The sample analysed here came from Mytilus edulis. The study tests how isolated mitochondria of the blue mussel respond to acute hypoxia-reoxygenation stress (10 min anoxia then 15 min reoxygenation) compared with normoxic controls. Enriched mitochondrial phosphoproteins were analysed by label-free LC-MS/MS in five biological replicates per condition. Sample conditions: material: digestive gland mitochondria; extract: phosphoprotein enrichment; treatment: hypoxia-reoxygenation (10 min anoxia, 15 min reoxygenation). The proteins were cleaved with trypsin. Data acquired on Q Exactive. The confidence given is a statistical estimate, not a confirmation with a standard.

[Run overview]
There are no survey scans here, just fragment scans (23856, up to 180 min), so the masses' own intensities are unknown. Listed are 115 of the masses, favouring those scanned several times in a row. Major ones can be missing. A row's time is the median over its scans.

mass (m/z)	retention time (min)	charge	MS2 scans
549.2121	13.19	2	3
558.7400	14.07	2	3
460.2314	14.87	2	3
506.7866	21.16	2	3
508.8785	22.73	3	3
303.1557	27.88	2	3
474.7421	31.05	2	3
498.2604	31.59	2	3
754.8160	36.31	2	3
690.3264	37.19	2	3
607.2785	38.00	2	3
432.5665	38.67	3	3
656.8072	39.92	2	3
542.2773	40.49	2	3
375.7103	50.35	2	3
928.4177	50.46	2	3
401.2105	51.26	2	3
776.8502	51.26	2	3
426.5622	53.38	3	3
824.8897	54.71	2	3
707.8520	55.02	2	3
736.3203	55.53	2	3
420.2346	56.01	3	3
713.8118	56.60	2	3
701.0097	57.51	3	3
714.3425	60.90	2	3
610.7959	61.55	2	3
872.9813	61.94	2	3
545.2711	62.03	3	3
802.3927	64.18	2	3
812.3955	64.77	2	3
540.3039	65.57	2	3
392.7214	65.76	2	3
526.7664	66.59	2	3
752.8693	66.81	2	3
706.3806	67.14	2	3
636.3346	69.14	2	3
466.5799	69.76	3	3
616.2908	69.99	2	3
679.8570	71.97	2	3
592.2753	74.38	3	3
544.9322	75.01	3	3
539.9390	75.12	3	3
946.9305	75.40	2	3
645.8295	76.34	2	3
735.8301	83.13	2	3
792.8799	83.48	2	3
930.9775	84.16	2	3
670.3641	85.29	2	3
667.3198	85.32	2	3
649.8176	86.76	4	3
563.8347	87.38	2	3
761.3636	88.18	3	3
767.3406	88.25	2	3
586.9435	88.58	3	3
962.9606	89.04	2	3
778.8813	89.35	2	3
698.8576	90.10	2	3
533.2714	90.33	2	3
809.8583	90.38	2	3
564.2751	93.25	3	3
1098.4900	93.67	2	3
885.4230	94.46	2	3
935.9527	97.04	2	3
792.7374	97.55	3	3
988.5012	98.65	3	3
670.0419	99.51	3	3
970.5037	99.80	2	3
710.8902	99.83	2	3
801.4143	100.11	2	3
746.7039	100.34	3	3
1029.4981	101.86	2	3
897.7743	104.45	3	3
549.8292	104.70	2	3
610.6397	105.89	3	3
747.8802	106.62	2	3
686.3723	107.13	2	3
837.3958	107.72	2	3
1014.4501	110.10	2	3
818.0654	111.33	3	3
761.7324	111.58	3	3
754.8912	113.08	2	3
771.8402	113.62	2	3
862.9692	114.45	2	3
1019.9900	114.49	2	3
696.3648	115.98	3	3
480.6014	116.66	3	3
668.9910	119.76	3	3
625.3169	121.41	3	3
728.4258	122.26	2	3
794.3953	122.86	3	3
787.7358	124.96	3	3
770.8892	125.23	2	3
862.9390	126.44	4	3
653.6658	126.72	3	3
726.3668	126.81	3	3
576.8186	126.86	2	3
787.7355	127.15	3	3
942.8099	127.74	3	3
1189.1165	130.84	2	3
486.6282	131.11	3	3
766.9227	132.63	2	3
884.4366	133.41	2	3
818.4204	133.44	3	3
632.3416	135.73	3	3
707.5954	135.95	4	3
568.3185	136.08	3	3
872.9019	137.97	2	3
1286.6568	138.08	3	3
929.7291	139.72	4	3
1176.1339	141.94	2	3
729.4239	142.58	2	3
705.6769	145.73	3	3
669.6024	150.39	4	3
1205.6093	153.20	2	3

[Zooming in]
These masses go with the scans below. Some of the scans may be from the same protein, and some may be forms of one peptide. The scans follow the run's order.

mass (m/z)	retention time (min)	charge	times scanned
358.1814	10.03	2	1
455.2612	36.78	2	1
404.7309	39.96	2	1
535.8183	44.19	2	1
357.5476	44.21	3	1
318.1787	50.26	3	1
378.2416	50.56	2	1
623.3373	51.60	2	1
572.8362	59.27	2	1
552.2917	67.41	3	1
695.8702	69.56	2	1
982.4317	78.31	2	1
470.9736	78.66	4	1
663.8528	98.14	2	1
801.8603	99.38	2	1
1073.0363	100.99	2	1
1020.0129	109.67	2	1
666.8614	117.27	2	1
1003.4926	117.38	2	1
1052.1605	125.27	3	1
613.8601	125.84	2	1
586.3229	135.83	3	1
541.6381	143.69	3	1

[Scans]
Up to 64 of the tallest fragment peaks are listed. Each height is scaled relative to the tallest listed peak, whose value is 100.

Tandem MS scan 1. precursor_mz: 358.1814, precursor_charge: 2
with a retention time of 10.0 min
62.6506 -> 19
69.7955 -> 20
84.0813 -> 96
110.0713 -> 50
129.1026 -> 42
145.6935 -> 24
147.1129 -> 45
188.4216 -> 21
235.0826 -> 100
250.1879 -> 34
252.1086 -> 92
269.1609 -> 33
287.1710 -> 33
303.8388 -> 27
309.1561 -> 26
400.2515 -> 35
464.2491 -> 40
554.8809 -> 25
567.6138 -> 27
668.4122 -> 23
Proposed peptide: not identified

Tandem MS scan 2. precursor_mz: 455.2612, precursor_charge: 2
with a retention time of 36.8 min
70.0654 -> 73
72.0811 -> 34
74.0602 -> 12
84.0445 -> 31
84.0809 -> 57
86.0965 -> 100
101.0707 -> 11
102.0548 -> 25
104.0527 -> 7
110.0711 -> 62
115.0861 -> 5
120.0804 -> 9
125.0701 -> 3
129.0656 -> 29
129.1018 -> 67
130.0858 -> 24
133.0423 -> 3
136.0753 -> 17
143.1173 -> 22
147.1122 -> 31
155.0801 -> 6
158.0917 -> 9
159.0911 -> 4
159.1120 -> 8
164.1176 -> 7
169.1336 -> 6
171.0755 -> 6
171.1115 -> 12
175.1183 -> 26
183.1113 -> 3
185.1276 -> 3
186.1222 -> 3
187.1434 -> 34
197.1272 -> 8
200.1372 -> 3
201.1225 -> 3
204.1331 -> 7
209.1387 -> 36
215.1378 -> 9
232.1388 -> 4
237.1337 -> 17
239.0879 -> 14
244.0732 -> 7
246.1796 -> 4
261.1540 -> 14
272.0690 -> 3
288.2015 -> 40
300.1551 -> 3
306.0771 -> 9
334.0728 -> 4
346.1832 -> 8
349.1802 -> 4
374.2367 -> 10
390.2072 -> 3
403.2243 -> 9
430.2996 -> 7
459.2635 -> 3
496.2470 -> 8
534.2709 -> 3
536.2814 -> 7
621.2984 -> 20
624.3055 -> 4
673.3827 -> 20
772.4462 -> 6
Proposed peptide: HVGLELGGK (confidence 0.99)
Source protein: ALDH9A1 (MEDL_46550, A0A8S3TVT1)
Peak labels: 72.08: immonium V | 84.04: immonium E-H2O | 84.08: immonium K-NH3 | 86.10: immonium L/I | 102.05: immonium E | 110.07: immonium H | 129.10: y1-H2O | 130.09: y1-NH3 | 147.11: y1 | 186.12: y2-H2O | 204.13: y2 | 209.14: a2 | 237.13: b2 | 261.15: y3 | 300.16: int GLE | 374.24: y4 | 536.28: b5 | 673.38: y7 | 772.45: y8

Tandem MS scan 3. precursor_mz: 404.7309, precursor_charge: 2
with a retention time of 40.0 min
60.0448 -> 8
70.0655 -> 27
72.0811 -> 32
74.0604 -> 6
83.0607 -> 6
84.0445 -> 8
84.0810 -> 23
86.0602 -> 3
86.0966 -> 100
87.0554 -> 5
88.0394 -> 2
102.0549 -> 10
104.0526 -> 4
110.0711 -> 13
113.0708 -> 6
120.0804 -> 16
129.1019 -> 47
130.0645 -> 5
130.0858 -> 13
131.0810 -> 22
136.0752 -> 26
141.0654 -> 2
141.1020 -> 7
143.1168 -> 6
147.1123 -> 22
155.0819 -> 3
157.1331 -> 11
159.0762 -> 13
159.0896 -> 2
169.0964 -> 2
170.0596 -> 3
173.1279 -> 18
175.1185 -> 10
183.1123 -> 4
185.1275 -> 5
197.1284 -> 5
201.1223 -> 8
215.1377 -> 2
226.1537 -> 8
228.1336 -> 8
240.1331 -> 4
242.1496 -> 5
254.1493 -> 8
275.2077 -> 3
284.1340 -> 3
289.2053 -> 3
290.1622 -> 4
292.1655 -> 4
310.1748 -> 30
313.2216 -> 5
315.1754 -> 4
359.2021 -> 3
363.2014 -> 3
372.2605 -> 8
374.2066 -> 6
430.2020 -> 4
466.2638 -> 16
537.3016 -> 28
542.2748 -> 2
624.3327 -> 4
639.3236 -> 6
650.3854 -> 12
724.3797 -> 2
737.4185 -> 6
Proposed peptide: ASLAGVYK (confidence 0.99)
Source protein: Ubiquinone biosynthesis protein (MEDL_40798, A0A8S3TB03)
Peak labels: 60.04: immonium S | 72.08: immonium V | 84.08: immonium K-NH3 | 86.10: immonium L/I | 129.10: y1-H2O | 130.09: y1-NH3 | 131.08: a2 | 136.08: immonium Y | 141.07: b2-H2O | 147.11: y1 | 157.13: int LA-CO | 159.08: b2 | 173.13: int SL-CO | 183.11: int SL-H2O | 185.13: int LA | 201.12: int SL | 228.13: int AGV | 242.15: int LAG | 254.15: b3-H2O | 292.17: y2-H2O | 310.17: y2 | 466.26: y4 | 537.30: y5 | 650.39: y6 | 737.42: y7

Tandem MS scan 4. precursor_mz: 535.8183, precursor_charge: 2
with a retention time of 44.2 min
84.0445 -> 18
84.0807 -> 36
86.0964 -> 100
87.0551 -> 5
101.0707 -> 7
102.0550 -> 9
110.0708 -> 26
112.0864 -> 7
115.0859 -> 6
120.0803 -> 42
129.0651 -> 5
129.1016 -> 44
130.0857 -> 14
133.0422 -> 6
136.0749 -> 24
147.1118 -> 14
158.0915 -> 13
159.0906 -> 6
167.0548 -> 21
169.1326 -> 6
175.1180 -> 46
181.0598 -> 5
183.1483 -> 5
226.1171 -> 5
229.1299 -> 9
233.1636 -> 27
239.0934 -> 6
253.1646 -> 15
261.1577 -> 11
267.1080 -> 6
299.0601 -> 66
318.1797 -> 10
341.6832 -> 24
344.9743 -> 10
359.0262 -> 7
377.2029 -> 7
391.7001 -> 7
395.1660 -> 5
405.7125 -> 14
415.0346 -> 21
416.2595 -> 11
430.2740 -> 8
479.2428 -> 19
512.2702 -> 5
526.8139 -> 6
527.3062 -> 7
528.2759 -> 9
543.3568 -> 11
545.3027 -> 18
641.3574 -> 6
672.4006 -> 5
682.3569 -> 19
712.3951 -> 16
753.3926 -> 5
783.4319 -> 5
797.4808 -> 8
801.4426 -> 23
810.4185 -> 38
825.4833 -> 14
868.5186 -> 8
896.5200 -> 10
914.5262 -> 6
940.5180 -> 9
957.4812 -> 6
Proposed peptide: IREEIALAR (confidence 0.99)
Source protein: Mitochondrial mRNA-processing protein COX24 C-terminal domain-containing protein (MEDL_31830, A0A8S3SAC8)
Peak labels: 84.04: immonium E-H2O | 86.10: immonium L/I | 102.06: immonium E | 112.09: immonium R-NH3 | 158.09: y1-NH3 | 175.12: y1 | 229.13: y2-NH3 | 253.16: b2-NH3 | 430.27: y4 | 526.81: p-H2O^2+ | 527.31: p-NH3^2+ | 528.28: b4 | 543.36: y5 | 641.36: b5 | 672.40: y6 | 712.40: b6 | 783.43: y7-H2O | 797.48: a7 | 801.44: y7 | 825.48: b7 | 868.52: a8 | 896.52: b8 | 940.52: y8-NH3

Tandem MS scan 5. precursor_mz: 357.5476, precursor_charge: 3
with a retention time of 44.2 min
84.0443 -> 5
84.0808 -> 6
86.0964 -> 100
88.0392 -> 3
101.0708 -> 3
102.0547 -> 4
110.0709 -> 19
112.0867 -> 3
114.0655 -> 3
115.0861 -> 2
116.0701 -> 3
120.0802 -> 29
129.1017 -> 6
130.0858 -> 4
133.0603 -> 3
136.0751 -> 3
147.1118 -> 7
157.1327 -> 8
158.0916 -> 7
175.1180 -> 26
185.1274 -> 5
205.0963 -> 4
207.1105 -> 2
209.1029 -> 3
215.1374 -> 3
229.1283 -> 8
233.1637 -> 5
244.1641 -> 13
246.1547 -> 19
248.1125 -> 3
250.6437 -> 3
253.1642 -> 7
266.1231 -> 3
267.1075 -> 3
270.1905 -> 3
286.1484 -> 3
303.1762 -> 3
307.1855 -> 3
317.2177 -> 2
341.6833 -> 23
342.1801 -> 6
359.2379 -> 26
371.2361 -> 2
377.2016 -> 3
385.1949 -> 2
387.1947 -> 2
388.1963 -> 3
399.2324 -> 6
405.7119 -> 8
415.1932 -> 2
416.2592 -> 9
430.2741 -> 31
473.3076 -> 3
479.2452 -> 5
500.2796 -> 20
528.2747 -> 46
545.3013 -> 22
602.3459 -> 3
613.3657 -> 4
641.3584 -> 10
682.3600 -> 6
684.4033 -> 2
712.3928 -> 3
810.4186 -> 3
Same neutral mass as scan 4, in a different charge state and at about the same time. The peaks in common include that scan's b4, b5, b6, y1 and y4.
Proposed peptide: IREEIALAR (confidence 0.99)
Source protein: Mitochondrial mRNA-processing protein COX24 C-terminal domain-containing protein (MEDL_31830, A0A8S3SAC8)
Peak labels: 84.04: immonium E-H2O | 86.10: immonium L/I | 102.05: immonium E | 112.09: immonium R-NH3 | 157.13: int IA-CO | 158.09: y1-NH3 | 175.12: y1 | 185.13: int IA | 229.13: y2-NH3 | 246.15: y2 | 253.16: b2-NH3 | 270.19: b2 | 286.15: int RE | 359.24: y3 | 371.24: a3 | 399.23: b3 | 415.19: int REE | 430.27: y4 | 500.28: a4 | 528.27: b4 | 613.37: a5 | 641.36: b5 | 684.40: a6 | 712.39: b6

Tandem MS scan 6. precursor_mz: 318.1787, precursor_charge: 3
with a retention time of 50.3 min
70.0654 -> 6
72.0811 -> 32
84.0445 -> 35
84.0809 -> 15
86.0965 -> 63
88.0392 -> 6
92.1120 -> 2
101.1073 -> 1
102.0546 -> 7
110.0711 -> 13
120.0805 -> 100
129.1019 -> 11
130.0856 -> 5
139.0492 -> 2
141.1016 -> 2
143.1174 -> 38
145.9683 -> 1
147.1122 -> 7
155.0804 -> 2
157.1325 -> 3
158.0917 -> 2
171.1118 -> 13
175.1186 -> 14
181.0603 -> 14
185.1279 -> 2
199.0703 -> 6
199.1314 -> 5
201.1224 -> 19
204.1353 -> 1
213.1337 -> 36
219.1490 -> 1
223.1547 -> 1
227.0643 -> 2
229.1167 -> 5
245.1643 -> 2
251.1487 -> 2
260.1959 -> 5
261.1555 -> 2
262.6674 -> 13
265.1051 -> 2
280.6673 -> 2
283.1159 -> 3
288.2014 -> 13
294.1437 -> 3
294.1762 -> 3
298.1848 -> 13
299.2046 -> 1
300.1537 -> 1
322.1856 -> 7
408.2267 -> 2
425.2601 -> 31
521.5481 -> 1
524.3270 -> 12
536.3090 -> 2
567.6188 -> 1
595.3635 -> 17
Proposed peptide: EDLAVHIR (confidence 0.99)
Source protein: HECT-type E3 ubiquitin transferase (MEDL_43243, A0A8S3TA28)
Peak labels: 72.08: immonium V | 84.04: immonium E-H2O | 86.10: immonium L/I | 88.04: immonium D | 102.05: a1 | 110.07: immonium H | 143.12: int AV-CO | 157.13: int LA-CO | 158.09: y1-NH3 | 171.11: int AV | 175.12: y1 | 185.13: int LA | 201.12: int DL-CO | 213.13: y3^2+ | 223.15: int HI-CO | 227.06: b2-H2O | 229.12: int DL | 251.15: int HI | 262.67: y4^2+ | 288.20: y2 | 298.18: y5^2+ | 300.15: int DLA | 425.26: y3 | 524.33: y4 | 595.36: y5

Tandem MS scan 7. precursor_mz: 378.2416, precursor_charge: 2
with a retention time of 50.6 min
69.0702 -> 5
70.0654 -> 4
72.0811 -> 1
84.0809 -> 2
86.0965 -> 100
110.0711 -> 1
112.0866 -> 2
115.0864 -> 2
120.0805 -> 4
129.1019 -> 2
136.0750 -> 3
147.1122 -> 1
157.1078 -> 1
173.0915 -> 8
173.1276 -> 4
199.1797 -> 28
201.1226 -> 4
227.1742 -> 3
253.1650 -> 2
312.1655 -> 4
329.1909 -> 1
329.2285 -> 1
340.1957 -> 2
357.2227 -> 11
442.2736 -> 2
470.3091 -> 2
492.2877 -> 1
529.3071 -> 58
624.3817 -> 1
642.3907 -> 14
Proposed peptide: IISPIGR (confidence 0.45); alternatively ILSPGIR (confidence 0.40)
Source protein: BTB domain-containing protein (MEDL_25831, A0A8S3RYB0), if the peptide is right
Peak labels for the leading candidate: 70.07: immonium P | 86.10: immonium L/I | 112.09: immonium R-NH3 | 157.11: y1-H2O | 173.13: int IS-CO | 199.18: a2 | 201.12: int IS | 227.17: b2 | 442.27: y4 | 529.31: y5 | 624.38: y6-H2O | 642.39: y6

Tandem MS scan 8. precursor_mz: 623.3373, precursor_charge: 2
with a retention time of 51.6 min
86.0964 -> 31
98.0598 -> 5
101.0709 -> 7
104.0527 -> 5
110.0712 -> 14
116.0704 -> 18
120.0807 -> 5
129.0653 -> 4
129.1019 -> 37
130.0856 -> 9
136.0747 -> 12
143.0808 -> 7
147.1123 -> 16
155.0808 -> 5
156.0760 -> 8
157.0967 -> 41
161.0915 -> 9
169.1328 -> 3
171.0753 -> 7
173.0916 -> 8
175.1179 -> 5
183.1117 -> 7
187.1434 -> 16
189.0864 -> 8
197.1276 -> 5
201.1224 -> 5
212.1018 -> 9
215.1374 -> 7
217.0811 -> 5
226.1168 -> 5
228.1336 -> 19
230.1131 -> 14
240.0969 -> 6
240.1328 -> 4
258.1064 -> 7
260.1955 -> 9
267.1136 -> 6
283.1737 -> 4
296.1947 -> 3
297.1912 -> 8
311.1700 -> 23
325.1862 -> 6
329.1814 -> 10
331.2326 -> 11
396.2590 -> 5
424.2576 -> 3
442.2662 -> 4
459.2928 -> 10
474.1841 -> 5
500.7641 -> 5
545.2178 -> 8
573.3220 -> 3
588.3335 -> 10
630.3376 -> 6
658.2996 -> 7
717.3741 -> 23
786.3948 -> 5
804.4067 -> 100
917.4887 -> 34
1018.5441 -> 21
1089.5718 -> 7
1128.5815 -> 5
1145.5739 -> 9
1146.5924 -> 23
Proposed peptide: VGATISEEQALK (confidence 0.99)
Source protein: ALDH9A1 (MEDL_46550, A0A8S3TVT1)
Peak labels: 86.10: immonium L/I | 101.07: immonium Q | 129.07: int GA | 129.10: a2 | 130.09: y1-NH3 | 147.11: y1 | 155.08: int AT-H2O | 157.10: b2 | 173.09: int AT | 183.11: int IS-H2O | 187.14: int TI-CO | 189.09: int SE-CO | 197.13: int TI-H2O | 201.12: int IS | 212.10: int GAT-H2O | 215.14: int TI | 217.08: int SE | 228.13: b3 | 230.11: int GAT | 240.10: int EQ-H2O | 258.11: int EQ | 260.20: y2 | 311.17: b4-H2O | 329.18: b4 | 331.23: y3 | 424.26: b5-H2O | 442.27: b5 | 459.29: y4 | 474.18: int SEEQ | 500.76: y9-H2O^2+ | 588.33: y5 | 717.37: y6 | 786.39: y7-H2O | 804.41: y7 | 917.49: y8 | 1018.54: y9 | 1089.57: y10 | 1128.58: y11-H2O | 1146.59: y11

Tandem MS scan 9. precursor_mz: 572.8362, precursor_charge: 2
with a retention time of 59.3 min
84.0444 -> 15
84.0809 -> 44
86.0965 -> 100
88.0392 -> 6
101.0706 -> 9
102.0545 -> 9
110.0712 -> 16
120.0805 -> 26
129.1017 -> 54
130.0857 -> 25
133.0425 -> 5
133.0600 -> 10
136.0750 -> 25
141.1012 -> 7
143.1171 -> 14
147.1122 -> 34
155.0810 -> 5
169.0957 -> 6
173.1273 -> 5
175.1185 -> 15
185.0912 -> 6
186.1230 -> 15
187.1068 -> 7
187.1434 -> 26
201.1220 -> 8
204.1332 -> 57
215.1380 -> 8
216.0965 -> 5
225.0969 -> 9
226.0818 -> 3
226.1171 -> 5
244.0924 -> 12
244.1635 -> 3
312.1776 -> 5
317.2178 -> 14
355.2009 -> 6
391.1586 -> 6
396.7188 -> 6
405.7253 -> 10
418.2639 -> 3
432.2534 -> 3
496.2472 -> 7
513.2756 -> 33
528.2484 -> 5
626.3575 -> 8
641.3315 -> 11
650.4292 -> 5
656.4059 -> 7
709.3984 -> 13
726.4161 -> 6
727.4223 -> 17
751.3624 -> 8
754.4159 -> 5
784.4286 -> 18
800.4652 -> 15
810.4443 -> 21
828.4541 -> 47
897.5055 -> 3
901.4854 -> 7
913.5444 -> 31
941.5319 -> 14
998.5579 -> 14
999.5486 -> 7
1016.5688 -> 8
Proposed peptide: RLQDLTTIGK (confidence 0.99)
Source protein: Ubiquinone biosynthesis protein (MEDL_40798, A0A8S3TB03)
Peak labels: 84.04: immonium Q-NH3 | 84.08: immonium K-NH3 | 86.10: immonium L/I | 88.04: immonium D | 101.07: immonium Q | 129.10: y1-H2O | 130.09: y1-NH3 | 147.11: y1 | 186.12: y2-H2O | 187.11: y2-NH3 | 187.14: int LT-CO | 204.13: y2 | 215.14: int LT | 216.10: int QD-CO | 244.09: int QD | 317.22: y3 | 355.20: b6-H2O^2+ | 405.73: b7-H2O^2+ | 418.26: y4 | 496.25: b4-NH3 | 513.28: b4 | 626.36: b5 | 709.40: b6-H2O | 810.44: b7-H2O | 828.45: b7 | 913.54: a8 | 941.53: b8 | 998.56: b9

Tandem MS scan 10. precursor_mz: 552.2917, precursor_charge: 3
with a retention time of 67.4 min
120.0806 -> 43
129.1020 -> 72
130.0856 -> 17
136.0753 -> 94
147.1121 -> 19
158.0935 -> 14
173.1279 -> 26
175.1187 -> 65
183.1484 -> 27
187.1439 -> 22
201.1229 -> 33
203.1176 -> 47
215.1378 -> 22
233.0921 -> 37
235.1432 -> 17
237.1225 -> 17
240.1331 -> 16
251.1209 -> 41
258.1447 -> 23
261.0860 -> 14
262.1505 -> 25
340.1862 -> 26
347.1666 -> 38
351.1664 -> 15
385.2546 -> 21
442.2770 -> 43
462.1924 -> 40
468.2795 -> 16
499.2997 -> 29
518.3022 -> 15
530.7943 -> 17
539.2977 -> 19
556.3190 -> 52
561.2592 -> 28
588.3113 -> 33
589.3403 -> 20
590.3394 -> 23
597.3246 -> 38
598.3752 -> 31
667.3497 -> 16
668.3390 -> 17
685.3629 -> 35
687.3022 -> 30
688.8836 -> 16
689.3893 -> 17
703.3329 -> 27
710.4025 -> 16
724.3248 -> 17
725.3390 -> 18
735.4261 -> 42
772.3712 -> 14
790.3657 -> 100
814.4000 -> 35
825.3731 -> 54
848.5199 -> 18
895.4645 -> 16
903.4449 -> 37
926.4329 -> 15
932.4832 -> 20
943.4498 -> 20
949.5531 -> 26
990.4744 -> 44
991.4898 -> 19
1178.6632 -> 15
Proposed peptide: YN(+0.98)PTTQTLHVNLPR (confidence 0.50); alternatively YNPTTQTLHVNLPR at M+1 (confidence 0.40); alternatively YNPTTQ(+0.98)TLHVNLPR (confidence 0.10)
Source protein: HECT-type E3 ubiquitin transferase (MEDL_43243, A0A8S3TA28)
Peak labels for the leading candidate: 136.08: immonium Y | 158.09: y1-NH3 | 175.12: y1 | 261.09: b2-H2O | 385.25: y3 | 499.30: y4 | 530.79: y9-NH3^2+ | 598.38: y5 | 688.88: y12^2+ | 689.39: y12^2+ 13C | 735.43: y6 | 848.52: y7 | 949.55: y8 | 1178.66: y10

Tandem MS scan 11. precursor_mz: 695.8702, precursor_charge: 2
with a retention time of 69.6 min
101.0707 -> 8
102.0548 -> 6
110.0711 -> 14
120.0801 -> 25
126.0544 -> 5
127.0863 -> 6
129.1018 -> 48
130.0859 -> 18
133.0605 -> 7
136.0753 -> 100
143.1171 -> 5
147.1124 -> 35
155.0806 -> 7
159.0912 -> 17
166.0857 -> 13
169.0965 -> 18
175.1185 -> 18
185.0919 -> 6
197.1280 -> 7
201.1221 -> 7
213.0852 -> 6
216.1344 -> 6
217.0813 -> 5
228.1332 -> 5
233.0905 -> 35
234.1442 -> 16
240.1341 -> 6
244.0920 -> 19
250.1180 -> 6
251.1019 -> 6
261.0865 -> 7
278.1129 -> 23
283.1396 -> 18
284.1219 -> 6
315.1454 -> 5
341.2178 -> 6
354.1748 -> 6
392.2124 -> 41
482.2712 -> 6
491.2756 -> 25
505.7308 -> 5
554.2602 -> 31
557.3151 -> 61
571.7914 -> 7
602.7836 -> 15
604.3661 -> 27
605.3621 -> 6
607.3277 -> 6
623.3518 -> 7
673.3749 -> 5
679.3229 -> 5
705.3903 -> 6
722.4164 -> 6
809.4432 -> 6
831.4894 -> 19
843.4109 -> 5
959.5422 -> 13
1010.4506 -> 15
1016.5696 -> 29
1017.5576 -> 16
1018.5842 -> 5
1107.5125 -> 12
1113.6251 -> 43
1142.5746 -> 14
Proposed peptide: YNPGQNLLVSASK (confidence 0.99)
Source protein: HECT-type E3 ubiquitin transferase (MEDL_43243, A0A8S3TA28)
Peak labels: 101.07: immonium Q | 127.09: int PG-CO | 129.10: y1-H2O | 130.09: y1-NH3 | 136.08: immonium Y | 147.11: y1 | 155.08: int PG | 216.13: y2-H2O | 228.13: int NL | 234.14: y2 | 250.12: a2 | 261.09: b2-NH3 | 278.11: b2 | 283.14: int PGQ | 341.22: int NLL | 392.21: y4 | 491.28: y5 | 557.32: y11^2+ | 604.37: y6 | 623.35: int PGQNLL | 831.49: y8 | 959.54: y9 | 1016.57: y10 | 1113.63: y11

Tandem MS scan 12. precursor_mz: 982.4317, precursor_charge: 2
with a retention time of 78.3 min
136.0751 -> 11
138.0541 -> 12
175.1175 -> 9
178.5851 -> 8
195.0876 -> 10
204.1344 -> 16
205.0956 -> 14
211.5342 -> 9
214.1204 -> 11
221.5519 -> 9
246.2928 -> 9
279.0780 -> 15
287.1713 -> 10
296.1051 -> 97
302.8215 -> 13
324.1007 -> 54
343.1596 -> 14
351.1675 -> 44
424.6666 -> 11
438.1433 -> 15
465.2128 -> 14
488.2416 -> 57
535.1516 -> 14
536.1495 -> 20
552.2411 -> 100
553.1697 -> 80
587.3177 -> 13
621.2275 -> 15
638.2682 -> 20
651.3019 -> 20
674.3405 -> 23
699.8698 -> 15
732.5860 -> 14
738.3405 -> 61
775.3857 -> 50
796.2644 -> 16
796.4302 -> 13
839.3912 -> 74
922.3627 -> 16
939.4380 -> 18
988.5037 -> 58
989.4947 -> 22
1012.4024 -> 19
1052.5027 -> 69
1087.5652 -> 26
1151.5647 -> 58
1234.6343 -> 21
Proposed peptide: C(+57.02)YNDLM(+15.99)VNVTSVSNM(+15.99)GK (confidence 0.99)
Source protein: protein-tyrosine-phosphatase (MEDL_67683, A0A8S3VEM1)
Peak labels: 136.08: immonium Y | 204.13: y2 | 214.12: int VN | 287.17: y3-CH4SO | 296.11: a2 | 324.10: b2 | 343.16: int NDL | 351.17: y3 | 438.14: b3 | 465.21: y4 | 488.24: y5-CH4SO | 535.15: b4-H2O | 536.15: b4-NH3 | 552.24: y5 | 553.17: b4 | 587.32: y6-CH4SO | 651.30: y6 | 674.34: y7-CH4SO | 738.34: y7 | 796.26: b6-NH3 | 839.39: y8 | 988.50: y10-CH4SO | 1052.50: y10 | 1087.57: y11-CH4SO | 1151.56: y11

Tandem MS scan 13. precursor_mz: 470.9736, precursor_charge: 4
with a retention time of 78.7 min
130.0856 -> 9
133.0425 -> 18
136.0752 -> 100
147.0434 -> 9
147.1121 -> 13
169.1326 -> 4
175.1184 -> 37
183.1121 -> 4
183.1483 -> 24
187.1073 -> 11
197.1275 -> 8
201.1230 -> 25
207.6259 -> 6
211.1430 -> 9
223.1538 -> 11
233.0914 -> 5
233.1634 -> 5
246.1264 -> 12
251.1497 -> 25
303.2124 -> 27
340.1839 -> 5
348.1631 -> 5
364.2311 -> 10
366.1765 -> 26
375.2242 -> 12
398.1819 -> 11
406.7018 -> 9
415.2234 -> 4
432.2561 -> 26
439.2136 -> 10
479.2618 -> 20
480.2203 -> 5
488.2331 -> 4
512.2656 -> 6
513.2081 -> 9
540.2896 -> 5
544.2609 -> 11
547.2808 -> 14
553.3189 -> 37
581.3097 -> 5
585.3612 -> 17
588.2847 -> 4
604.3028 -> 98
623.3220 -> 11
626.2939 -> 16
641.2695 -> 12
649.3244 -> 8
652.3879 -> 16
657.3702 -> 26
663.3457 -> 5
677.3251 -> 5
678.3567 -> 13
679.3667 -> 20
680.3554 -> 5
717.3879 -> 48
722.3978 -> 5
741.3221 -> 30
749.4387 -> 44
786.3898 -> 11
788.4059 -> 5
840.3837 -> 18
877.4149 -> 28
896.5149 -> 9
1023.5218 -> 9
Proposed peptide: YDIHIM(+15.99)DVC(+57.02)LGDEKR at M+1 (confidence 0.98)
Source protein: protein-tyrosine-phosphatase (MEDL_67683, A0A8S3VEM1)
Peak labels: 133.04: immonium C(cam) | 136.08: immonium Y | 175.12: y1 | 207.63: y3-H2O^2+ | 303.21: y2 | 364.23: int IHI | 366.18: int DIH | 398.18: int HIM(+15.99) | 415.22: y3-NH3 | 432.26: y3 | 439.21: y7^2+ | 479.26: int DIHI | 513.21: int HIM(+15.99)D | 547.28: y4 | 604.30: y5 | 717.39: y6 | 840.38: b7-CH4SO | 877.41: y7

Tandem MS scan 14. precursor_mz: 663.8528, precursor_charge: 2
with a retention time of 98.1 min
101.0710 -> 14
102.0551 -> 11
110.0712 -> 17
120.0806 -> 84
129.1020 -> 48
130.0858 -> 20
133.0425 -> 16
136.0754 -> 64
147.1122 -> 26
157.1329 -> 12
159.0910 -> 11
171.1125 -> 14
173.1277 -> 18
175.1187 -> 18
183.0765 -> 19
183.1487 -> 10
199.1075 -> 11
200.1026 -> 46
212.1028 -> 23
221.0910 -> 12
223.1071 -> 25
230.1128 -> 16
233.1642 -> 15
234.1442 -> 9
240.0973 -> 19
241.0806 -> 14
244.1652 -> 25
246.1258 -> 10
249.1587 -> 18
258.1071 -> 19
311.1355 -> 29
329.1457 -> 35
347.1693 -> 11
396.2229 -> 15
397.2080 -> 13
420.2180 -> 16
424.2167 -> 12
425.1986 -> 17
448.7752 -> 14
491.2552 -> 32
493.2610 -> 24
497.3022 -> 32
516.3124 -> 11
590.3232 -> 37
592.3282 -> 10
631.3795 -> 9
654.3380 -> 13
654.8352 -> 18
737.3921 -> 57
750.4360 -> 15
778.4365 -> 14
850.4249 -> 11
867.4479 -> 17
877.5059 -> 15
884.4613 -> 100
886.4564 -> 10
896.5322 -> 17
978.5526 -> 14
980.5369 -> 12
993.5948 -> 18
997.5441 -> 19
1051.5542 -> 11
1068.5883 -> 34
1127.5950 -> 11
Proposed peptide: AQFLQFVTGTSK (confidence 0.95)
Source protein: HECT-type E3 ubiquitin transferase (MEDL_43243, A0A8S3TA28)
Peak labels: 101.07: immonium Q | 120.08: immonium F | 129.10: y1-H2O | 130.09: y1-NH3 | 147.11: y1 | 183.08: b2-NH3 | 200.10: b2 | 234.14: y2 | 347.17: b3 | 493.26: y5 | 592.33: y6 | 850.42: y8-NH3 | 867.45: y8 | 980.54: y9 | 1127.60: y10
Likely co-fragmented peptide: QEAIFFVAGTSR/2 at m/z 663.35, with 175.12: y1 | 258.11: b2 | 329.15: b3 | 420.22: y4 | 491.26: y5 | 590.32: y6 | 737.39: y7 | 884.46: y8 | 997.54: y9

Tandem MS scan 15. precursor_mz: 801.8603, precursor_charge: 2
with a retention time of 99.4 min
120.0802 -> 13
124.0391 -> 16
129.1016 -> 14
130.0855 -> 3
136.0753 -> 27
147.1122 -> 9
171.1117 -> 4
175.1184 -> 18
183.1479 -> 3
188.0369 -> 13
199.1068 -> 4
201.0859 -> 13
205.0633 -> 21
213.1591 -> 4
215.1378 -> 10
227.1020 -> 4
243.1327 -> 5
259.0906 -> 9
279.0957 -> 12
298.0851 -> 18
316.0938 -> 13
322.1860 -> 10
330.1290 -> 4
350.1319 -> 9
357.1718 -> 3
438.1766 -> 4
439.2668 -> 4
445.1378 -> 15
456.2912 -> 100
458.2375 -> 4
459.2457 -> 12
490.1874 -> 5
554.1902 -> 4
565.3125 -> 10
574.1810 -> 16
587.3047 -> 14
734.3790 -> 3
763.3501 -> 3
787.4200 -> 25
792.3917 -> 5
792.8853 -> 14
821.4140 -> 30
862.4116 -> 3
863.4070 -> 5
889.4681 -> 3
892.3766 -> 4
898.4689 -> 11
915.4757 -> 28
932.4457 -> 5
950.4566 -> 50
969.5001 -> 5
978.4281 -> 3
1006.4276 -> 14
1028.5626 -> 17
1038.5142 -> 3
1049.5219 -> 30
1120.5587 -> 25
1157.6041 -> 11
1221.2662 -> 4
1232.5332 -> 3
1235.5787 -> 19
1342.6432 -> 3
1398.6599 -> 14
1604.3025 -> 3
Proposed peptide: GM(+15.99)YDAVESYDPLAR (confidence 0.99)
Source protein: Mitochondrial mRNA-processing protein COX24 C-terminal domain-containing protein (MEDL_31830, A0A8S3SAC8)
Peak labels: 136.08: immonium Y | 171.11: int AV | 175.12: y1 | 205.06: b2 | 279.10: int YD | 350.13: int YDA | 439.27: y4-NH3 | 456.29: y4 | 554.19: b5 | 734.38: y6 | 821.41: y7 | 932.45: y8-H2O | 950.46: y8 | 1049.52: y9 | 1120.56: y10 | 1235.58: y11 | 1398.66: y12

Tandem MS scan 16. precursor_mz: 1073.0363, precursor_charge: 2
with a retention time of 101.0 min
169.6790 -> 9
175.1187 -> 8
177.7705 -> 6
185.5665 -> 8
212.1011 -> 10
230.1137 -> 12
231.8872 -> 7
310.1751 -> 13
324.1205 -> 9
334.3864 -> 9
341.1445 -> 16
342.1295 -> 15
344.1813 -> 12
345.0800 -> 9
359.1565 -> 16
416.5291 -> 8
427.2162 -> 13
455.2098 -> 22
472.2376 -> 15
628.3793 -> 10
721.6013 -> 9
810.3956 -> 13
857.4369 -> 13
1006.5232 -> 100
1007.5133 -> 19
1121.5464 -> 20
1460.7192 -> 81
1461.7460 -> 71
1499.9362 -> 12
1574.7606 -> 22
Proposed peptide: QTEIVNPLEDPVTGDQVYK (confidence 0.99)
Source protein: V-type proton ATPase subunit a (MEDL_23326, A0A8S3RQW7)
Peak labels: 212.10: b2-H2O | 230.11: b2 | 310.18: y2 | 341.14: b3-H2O | 342.13: b3-NH3 | 344.18: int TEI | 359.16: b3 | 455.21: b4-NH3 | 472.24: b4 | 810.40: y7 | 1006.52: y9 | 1007.51: b9-NH3 | 1121.55: y10 | 1460.72: y13 | 1574.76: y14

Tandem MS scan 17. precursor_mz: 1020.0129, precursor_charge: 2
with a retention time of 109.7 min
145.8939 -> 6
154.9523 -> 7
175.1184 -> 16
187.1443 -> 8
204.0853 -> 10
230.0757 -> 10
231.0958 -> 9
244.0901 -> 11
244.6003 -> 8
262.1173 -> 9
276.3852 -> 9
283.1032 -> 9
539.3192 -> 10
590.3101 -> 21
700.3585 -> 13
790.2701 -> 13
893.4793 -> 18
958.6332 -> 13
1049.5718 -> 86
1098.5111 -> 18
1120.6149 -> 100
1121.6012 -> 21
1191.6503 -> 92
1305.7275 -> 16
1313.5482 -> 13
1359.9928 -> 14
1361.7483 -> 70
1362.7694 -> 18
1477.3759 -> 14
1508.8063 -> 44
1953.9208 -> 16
Proposed peptide: ANDTEFGLAAGVFTNDLKR (confidence 0.90)
Source protein: a variant or close relative of ALDH9A1 (MEDL_46550, A0A8S3TVT1)
Peak labels: 175.12: y1 | 230.08: int ND | 231.10: int TE | 283.10: b3-H2O | 893.48: y7 | 1049.57: y9 | 1120.61: y10 | 1191.65: y11 | 1361.75: y13 | 1508.81: y14

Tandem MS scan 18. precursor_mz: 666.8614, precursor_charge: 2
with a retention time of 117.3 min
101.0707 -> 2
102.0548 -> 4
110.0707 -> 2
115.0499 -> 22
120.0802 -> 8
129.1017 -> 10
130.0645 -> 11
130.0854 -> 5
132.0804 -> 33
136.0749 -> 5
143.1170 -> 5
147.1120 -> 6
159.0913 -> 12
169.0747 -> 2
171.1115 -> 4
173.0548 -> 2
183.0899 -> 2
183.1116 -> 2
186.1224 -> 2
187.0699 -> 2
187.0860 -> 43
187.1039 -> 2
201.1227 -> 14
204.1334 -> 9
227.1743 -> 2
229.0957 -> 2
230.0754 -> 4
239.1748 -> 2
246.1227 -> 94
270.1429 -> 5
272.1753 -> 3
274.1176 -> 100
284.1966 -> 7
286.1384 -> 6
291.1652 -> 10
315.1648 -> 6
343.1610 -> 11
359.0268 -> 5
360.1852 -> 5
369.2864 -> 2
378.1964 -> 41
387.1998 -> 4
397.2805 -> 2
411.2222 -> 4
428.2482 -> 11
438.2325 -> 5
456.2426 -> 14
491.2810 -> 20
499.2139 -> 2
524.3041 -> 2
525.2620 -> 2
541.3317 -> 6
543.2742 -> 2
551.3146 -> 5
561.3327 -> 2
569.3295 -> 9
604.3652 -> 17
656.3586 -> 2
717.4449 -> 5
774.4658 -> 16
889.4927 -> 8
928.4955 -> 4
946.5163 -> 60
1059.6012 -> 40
Proposed peptide: SWLGDGLLISSGK (confidence 0.99)
Source protein: CYP4B1 (MEDL_25136, A0A8S3RXD2)
Peak labels: 129.10: y1-H2O | 130.09: y1-NH3 | 143.12: int LG-CO | 147.11: y1 | 159.09: immonium W | 171.11: int LG | 173.05: int GD | 183.11: int IS-H2O | 186.12: y2-H2O | 201.12: int IS | 204.13: y2 | 227.17: int LL | 230.08: int GDG | 246.12: a2 | 274.12: b2 | 284.20: int GLL | 286.14: int LGD | 291.17: y3 | 343.16: int LGDG | 360.19: y4-H2O | 378.20: y4 | 387.20: b3 | 397.28: int GLLI | 491.28: y5 | 604.37: y6 | 717.44: y7 | 774.47: y8 | 889.49: y9 | 946.52: y10 | 1059.60: y11

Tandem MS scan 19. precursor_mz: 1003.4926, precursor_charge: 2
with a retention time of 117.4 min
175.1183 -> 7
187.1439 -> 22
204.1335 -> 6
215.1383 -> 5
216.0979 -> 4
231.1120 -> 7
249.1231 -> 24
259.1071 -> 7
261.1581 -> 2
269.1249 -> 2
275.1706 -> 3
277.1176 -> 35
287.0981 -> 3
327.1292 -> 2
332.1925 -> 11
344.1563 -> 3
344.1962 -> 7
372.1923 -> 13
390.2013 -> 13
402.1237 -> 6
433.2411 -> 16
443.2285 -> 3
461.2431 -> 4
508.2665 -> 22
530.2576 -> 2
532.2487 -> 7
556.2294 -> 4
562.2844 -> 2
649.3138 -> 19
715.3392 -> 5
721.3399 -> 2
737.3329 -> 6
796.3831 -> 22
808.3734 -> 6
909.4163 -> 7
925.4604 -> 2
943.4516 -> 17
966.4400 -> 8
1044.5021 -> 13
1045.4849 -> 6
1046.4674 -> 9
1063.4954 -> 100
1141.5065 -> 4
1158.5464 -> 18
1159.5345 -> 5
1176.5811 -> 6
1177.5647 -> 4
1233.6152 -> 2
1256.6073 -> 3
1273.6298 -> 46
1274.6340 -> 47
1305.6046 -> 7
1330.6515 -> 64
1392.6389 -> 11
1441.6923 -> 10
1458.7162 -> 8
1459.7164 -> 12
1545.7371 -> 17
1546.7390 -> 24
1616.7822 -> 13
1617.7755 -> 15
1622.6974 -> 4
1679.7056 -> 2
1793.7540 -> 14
Proposed peptide: EFIASQGPLPGTANDFWR (confidence 0.99)
Source protein: protein-tyrosine-phosphatase (MEDL_67683, A0A8S3VEM1)
Peak labels: 175.12: y1 | 216.10: int SQ | 249.12: a2 | 259.11: b2-H2O | 261.16: int FI | 277.12: b2 | 344.16: int ASQG | 372.19: b3-H2O | 390.20: b3 | 433.24: a4 | 443.23: b4-H2O | 461.24: b4 | 508.27: y3 | 530.26: b5-H2O | 532.25: y9^2+ | 715.34: b7-H2O | 721.34: y13-NH3^2+ | 737.33: y5 | 808.37: y6 | 909.42: y7 | 966.44: y8 | 1045.48: y9-H2O | 1046.47: y9-NH3 | 1063.50: y9 | 1176.58: y10 | 1256.61: y11-NH3 | 1273.63: y11 | 1274.63: y11 13C | 1330.65: y12 | 1441.69: y13-NH3 | 1458.72: y13 | 1459.72: y13 13C | 1545.74: y14 | 1546.74: y14 13C | 1616.78: y15 | 1617.78: y15 13C

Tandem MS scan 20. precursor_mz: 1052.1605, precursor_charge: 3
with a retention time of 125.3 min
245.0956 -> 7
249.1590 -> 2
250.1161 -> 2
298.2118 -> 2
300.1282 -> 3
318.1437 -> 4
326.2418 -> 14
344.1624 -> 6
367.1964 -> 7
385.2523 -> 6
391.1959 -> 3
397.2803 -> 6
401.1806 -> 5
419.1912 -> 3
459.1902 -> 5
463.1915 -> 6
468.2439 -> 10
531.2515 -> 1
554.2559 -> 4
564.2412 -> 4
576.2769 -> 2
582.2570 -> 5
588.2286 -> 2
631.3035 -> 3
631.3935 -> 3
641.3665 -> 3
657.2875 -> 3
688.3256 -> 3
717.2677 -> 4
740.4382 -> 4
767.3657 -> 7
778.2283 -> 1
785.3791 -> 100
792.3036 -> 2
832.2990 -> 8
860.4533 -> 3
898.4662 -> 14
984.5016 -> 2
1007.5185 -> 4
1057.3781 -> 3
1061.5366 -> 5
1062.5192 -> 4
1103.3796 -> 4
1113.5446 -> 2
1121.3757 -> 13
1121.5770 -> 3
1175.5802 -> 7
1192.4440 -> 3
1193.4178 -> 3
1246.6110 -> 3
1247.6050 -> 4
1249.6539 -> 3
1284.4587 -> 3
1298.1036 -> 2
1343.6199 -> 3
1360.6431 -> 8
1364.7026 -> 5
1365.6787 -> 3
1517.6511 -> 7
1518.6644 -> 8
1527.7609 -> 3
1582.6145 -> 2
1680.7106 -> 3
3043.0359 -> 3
Proposed peptide: VILAPM(+15.99)VDEEDSSDYINANYIPGYTYGK at M+1 (confidence 0.98)
Source protein: protein-tyrosine-phosphatase (MEDL_67683, A0A8S3VEM1)
Peak labels: 245.10: int PM(+15.99) | 298.21: int ILA | 300.13: int NAN | 318.14: int PGY | 326.24: b3 | 344.16: int PM(+15.99)V | 367.20: y3 | 391.20: int YIN | 397.28: b4 | 419.19: int PGYT | 459.19: int PM(+15.99)VD | 463.19: int NANY | 468.24: y4 | 582.26: int PGYTY | 588.23: int PM(+15.99)VDE | 631.30: y5 | 641.37: b6 | 688.33: y6 | 717.27: int PM(+15.99)VDEE | 740.44: b7 | 767.37: y7-H2O | 785.38: y7 | 898.47: y8 | 984.50: b9 | 1061.54: y9 | 1113.54: b10 | 1175.58: y10 | 1246.61: y11 | 1247.61: y11 13C | 1343.62: y12-NH3 | 1360.64: y12 | 1517.65: b14 | 1518.66: y27-H2O^2+ | 1680.71: b15

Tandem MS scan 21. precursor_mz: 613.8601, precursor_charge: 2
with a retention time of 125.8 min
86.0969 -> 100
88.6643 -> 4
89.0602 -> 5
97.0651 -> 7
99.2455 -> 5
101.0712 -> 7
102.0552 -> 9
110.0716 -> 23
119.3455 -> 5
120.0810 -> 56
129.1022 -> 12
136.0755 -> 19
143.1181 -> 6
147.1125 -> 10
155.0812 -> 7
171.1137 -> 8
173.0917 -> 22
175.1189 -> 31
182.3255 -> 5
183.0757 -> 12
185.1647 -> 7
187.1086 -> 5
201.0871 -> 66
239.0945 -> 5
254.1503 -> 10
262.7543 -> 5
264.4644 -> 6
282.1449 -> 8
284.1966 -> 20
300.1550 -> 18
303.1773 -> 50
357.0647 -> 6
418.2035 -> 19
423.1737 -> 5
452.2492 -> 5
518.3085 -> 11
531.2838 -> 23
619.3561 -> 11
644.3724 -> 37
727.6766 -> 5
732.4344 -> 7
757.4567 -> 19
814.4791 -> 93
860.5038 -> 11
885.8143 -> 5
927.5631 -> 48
Proposed peptide: EAVLGLLLDGAR (confidence 0.99)
Source protein: HECT-type E3 ubiquitin transferase (MEDL_43243, A0A8S3TA28)
Peak labels: 86.10: immonium L/I | 102.06: a1 | 143.12: int AV-CO | 171.11: int AV | 173.09: a2 | 175.12: y1 | 183.08: b2-H2O | 201.09: b2 | 282.14: b3-H2O | 284.20: int AVL | 300.16: b3 | 303.18: y3 | 418.20: y4 | 452.25: b5-H2O | 531.28: y5 | 644.37: y6 | 757.46: y7 | 814.48: y8 | 927.56: y9

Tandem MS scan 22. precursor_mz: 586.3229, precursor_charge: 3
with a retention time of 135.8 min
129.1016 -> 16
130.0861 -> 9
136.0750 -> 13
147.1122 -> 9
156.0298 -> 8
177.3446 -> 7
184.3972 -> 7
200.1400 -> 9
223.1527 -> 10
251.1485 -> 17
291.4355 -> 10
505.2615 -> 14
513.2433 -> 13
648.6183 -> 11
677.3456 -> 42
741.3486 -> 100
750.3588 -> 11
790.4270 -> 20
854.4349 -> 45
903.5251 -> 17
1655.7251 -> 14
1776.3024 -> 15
Proposed peptide: HLDFLDILLTAKDDK (confidence 0.99)
Source protein: CYP4B1 (MEDL_25136, A0A8S3RXD2)
Peak labels: 129.10: y1-H2O | 130.09: y1-NH3 | 147.11: y1 | 200.14: int AK | 223.15: a2 | 251.15: b2 | 505.26: y4 | 513.24: b4 | 677.35: y6 | 741.35: b6 | 790.43: y7 | 854.43: b7 | 903.53: y8

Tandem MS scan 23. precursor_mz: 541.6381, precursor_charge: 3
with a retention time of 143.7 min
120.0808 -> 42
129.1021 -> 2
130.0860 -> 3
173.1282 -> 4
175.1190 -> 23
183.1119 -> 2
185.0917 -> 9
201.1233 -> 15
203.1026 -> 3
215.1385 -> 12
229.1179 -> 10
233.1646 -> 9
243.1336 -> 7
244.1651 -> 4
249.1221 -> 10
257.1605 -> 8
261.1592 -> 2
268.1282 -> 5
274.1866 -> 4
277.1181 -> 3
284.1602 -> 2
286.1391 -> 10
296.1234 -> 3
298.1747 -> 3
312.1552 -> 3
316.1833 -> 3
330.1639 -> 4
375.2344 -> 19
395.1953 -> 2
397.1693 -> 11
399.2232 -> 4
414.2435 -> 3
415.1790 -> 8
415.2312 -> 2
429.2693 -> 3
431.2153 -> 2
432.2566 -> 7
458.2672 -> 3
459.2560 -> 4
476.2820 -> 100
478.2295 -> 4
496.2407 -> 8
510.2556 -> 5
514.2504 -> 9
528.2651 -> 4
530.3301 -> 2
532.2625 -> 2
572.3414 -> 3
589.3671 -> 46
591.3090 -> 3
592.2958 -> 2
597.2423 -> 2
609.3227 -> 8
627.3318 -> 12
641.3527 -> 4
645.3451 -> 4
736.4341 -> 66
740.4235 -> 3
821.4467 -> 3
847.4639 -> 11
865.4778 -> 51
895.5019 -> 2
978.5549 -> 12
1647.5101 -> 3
Proposed peptide: VETTTLIEFITTVR (confidence 0.99)
Source protein: protein-tyrosine-phosphatase (MEDL_67683, A0A8S3VEM1)
Peak labels: 120.08: immonium F | 175.12: y1 | 185.09: int TT-H2O | 201.12: a2 | 203.10: int TT | 215.14: int TL | 229.12: b2 | 233.16: int FI-CO | 243.13: int IE | 249.12: int EF-CO | 257.16: y2-NH3 | 261.16: int FI | 274.19: y2 | 277.12: int EF | 312.16: b3-H2O | 330.16: b3 | 375.23: y3 | 429.27: int TTLI | 431.22: b4 | 458.27: y4-H2O | 459.26: y4-NH3 | 476.28: y4 | 514.25: b5-H2O | 532.26: b5 | 572.34: y5-NH3 | 589.37: y5 | 627.33: b6-H2O | 645.35: b6 | 736.43: y6 | 740.42: b7-H2O | 847.46: y7-H2O | 865.48: y7 | 978.55: y8

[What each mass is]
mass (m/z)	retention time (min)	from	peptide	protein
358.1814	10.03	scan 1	no label	-
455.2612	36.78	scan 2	HVGLELGGK	ALDH9A1 (A0A8S3TVT1)
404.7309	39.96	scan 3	ASLAGVYK	Ubiquinone biosynthesis protein (A0A8S3TB03)
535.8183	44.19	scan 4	IREEIALAR	Mitochondrial mRNA-processing protein COX24 C-terminal domain-containing protein (A0A8S3SAC8)
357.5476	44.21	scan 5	IREEIALAR	Mitochondrial mRNA-processing protein COX24 C-terminal domain-containing protein (A0A8S3SAC8)
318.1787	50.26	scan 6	EDLAVHIR	HECT-type E3 ubiquitin transferase (A0A8S3TA28)
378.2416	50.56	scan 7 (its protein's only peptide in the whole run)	IISPIGR (only a guess)	BTB domain-containing protein (A0A8S3RYB0), if the peptide is right (rests on one peptide)
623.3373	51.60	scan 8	VGATISEEQALK	ALDH9A1 (A0A8S3TVT1)
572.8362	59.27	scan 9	RLQDLTTIGK	Ubiquinone biosynthesis protein (A0A8S3TB03)
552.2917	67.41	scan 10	YN(+0.98)PTTQTLHVNLPR (modification uncertain)	HECT-type E3 ubiquitin transferase (A0A8S3TA28)
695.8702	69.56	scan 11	YNPGQNLLVSASK	HECT-type E3 ubiquitin transferase (A0A8S3TA28)
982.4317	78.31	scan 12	C(+57.02)YNDLM(+15.99)VNVTSVSNM(+15.99)GK	protein-tyrosine-phosphatase (A0A8S3VEM1)
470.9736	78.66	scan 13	YDIHIM(+15.99)DVC(+57.02)LGDEKR at M+1	protein-tyrosine-phosphatase (A0A8S3VEM1)
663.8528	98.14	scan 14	AQFLQFVTGTSK	HECT-type E3 ubiquitin transferase (A0A8S3TA28)
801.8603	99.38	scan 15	GM(+15.99)YDAVESYDPLAR	Mitochondrial mRNA-processing protein COX24 C-terminal domain-containing protein (A0A8S3SAC8)
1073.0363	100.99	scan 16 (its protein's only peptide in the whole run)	QTEIVNPLEDPVTGDQVYK	V-type proton ATPase subunit a (A0A8S3RQW7) (rests on one peptide)
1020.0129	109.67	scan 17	ANDTEFGLAAGVFTNDLKR	a variant or close relative of ALDH9A1 (A0A8S3TVT1)
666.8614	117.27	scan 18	SWLGDGLLISSGK	CYP4B1 (A0A8S3RXD2)
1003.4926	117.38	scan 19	EFIASQGPLPGTANDFWR	protein-tyrosine-phosphatase (A0A8S3VEM1)
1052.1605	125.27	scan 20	VILAPM(+15.99)VDEEDSSDYINANYIPGYTYGK at M+1	protein-tyrosine-phosphatase (A0A8S3VEM1)
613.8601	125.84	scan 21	EAVLGLLLDGAR	HECT-type E3 ubiquitin transferase (A0A8S3TA28)
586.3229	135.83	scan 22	HLDFLDILLTAKDDK	CYP4B1 (A0A8S3RXD2)
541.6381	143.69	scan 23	VETTTLIEFITTVR	protein-tyrosine-phosphatase (A0A8S3VEM1)

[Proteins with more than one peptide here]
- Scans 2, 8 and 17: 3 peptides of ALDH9A1 (MEDL_46550, A0A8S3TVT1) or of its close relatives.
- Scans 3 and 9: 2 peptides of Ubiquinone biosynthesis protein (MEDL_40798, A0A8S3TB03). These scans cover residues 192-199 and 223-232 of its 238 residues.
- Scans 4, 5 and 15: 2 peptides of Mitochondrial mRNA-processing protein COX24 C-terminal domain-containing protein (MEDL_31830, A0A8S3SAC8). These scans cover residues 210-232 of its 248 residues.
- Scans 6, 10, 11, 14 and 21: 5 peptides of HECT-type E3 ubiquitin transferase (MEDL_43243, A0A8S3TA28). These scans cover residues 408-421, 1463-1474, 1525-1537, 1860-1867 and 2139-2150 of its 2345 residues.
- Scans 12, 13, 19, 20 and 23: 5 peptides of protein-tyrosine-phosphatase (MEDL_67683, A0A8S3VEM1). These scans cover residues 877-922, 959-990 and 1007-1020 of its 1117 residues.
- Scans 18 and 22: 2 peptides of CYP4B1 (MEDL_25136, A0A8S3RXD2). These scans cover residues 121-133 and 280-294 of its 503 residues.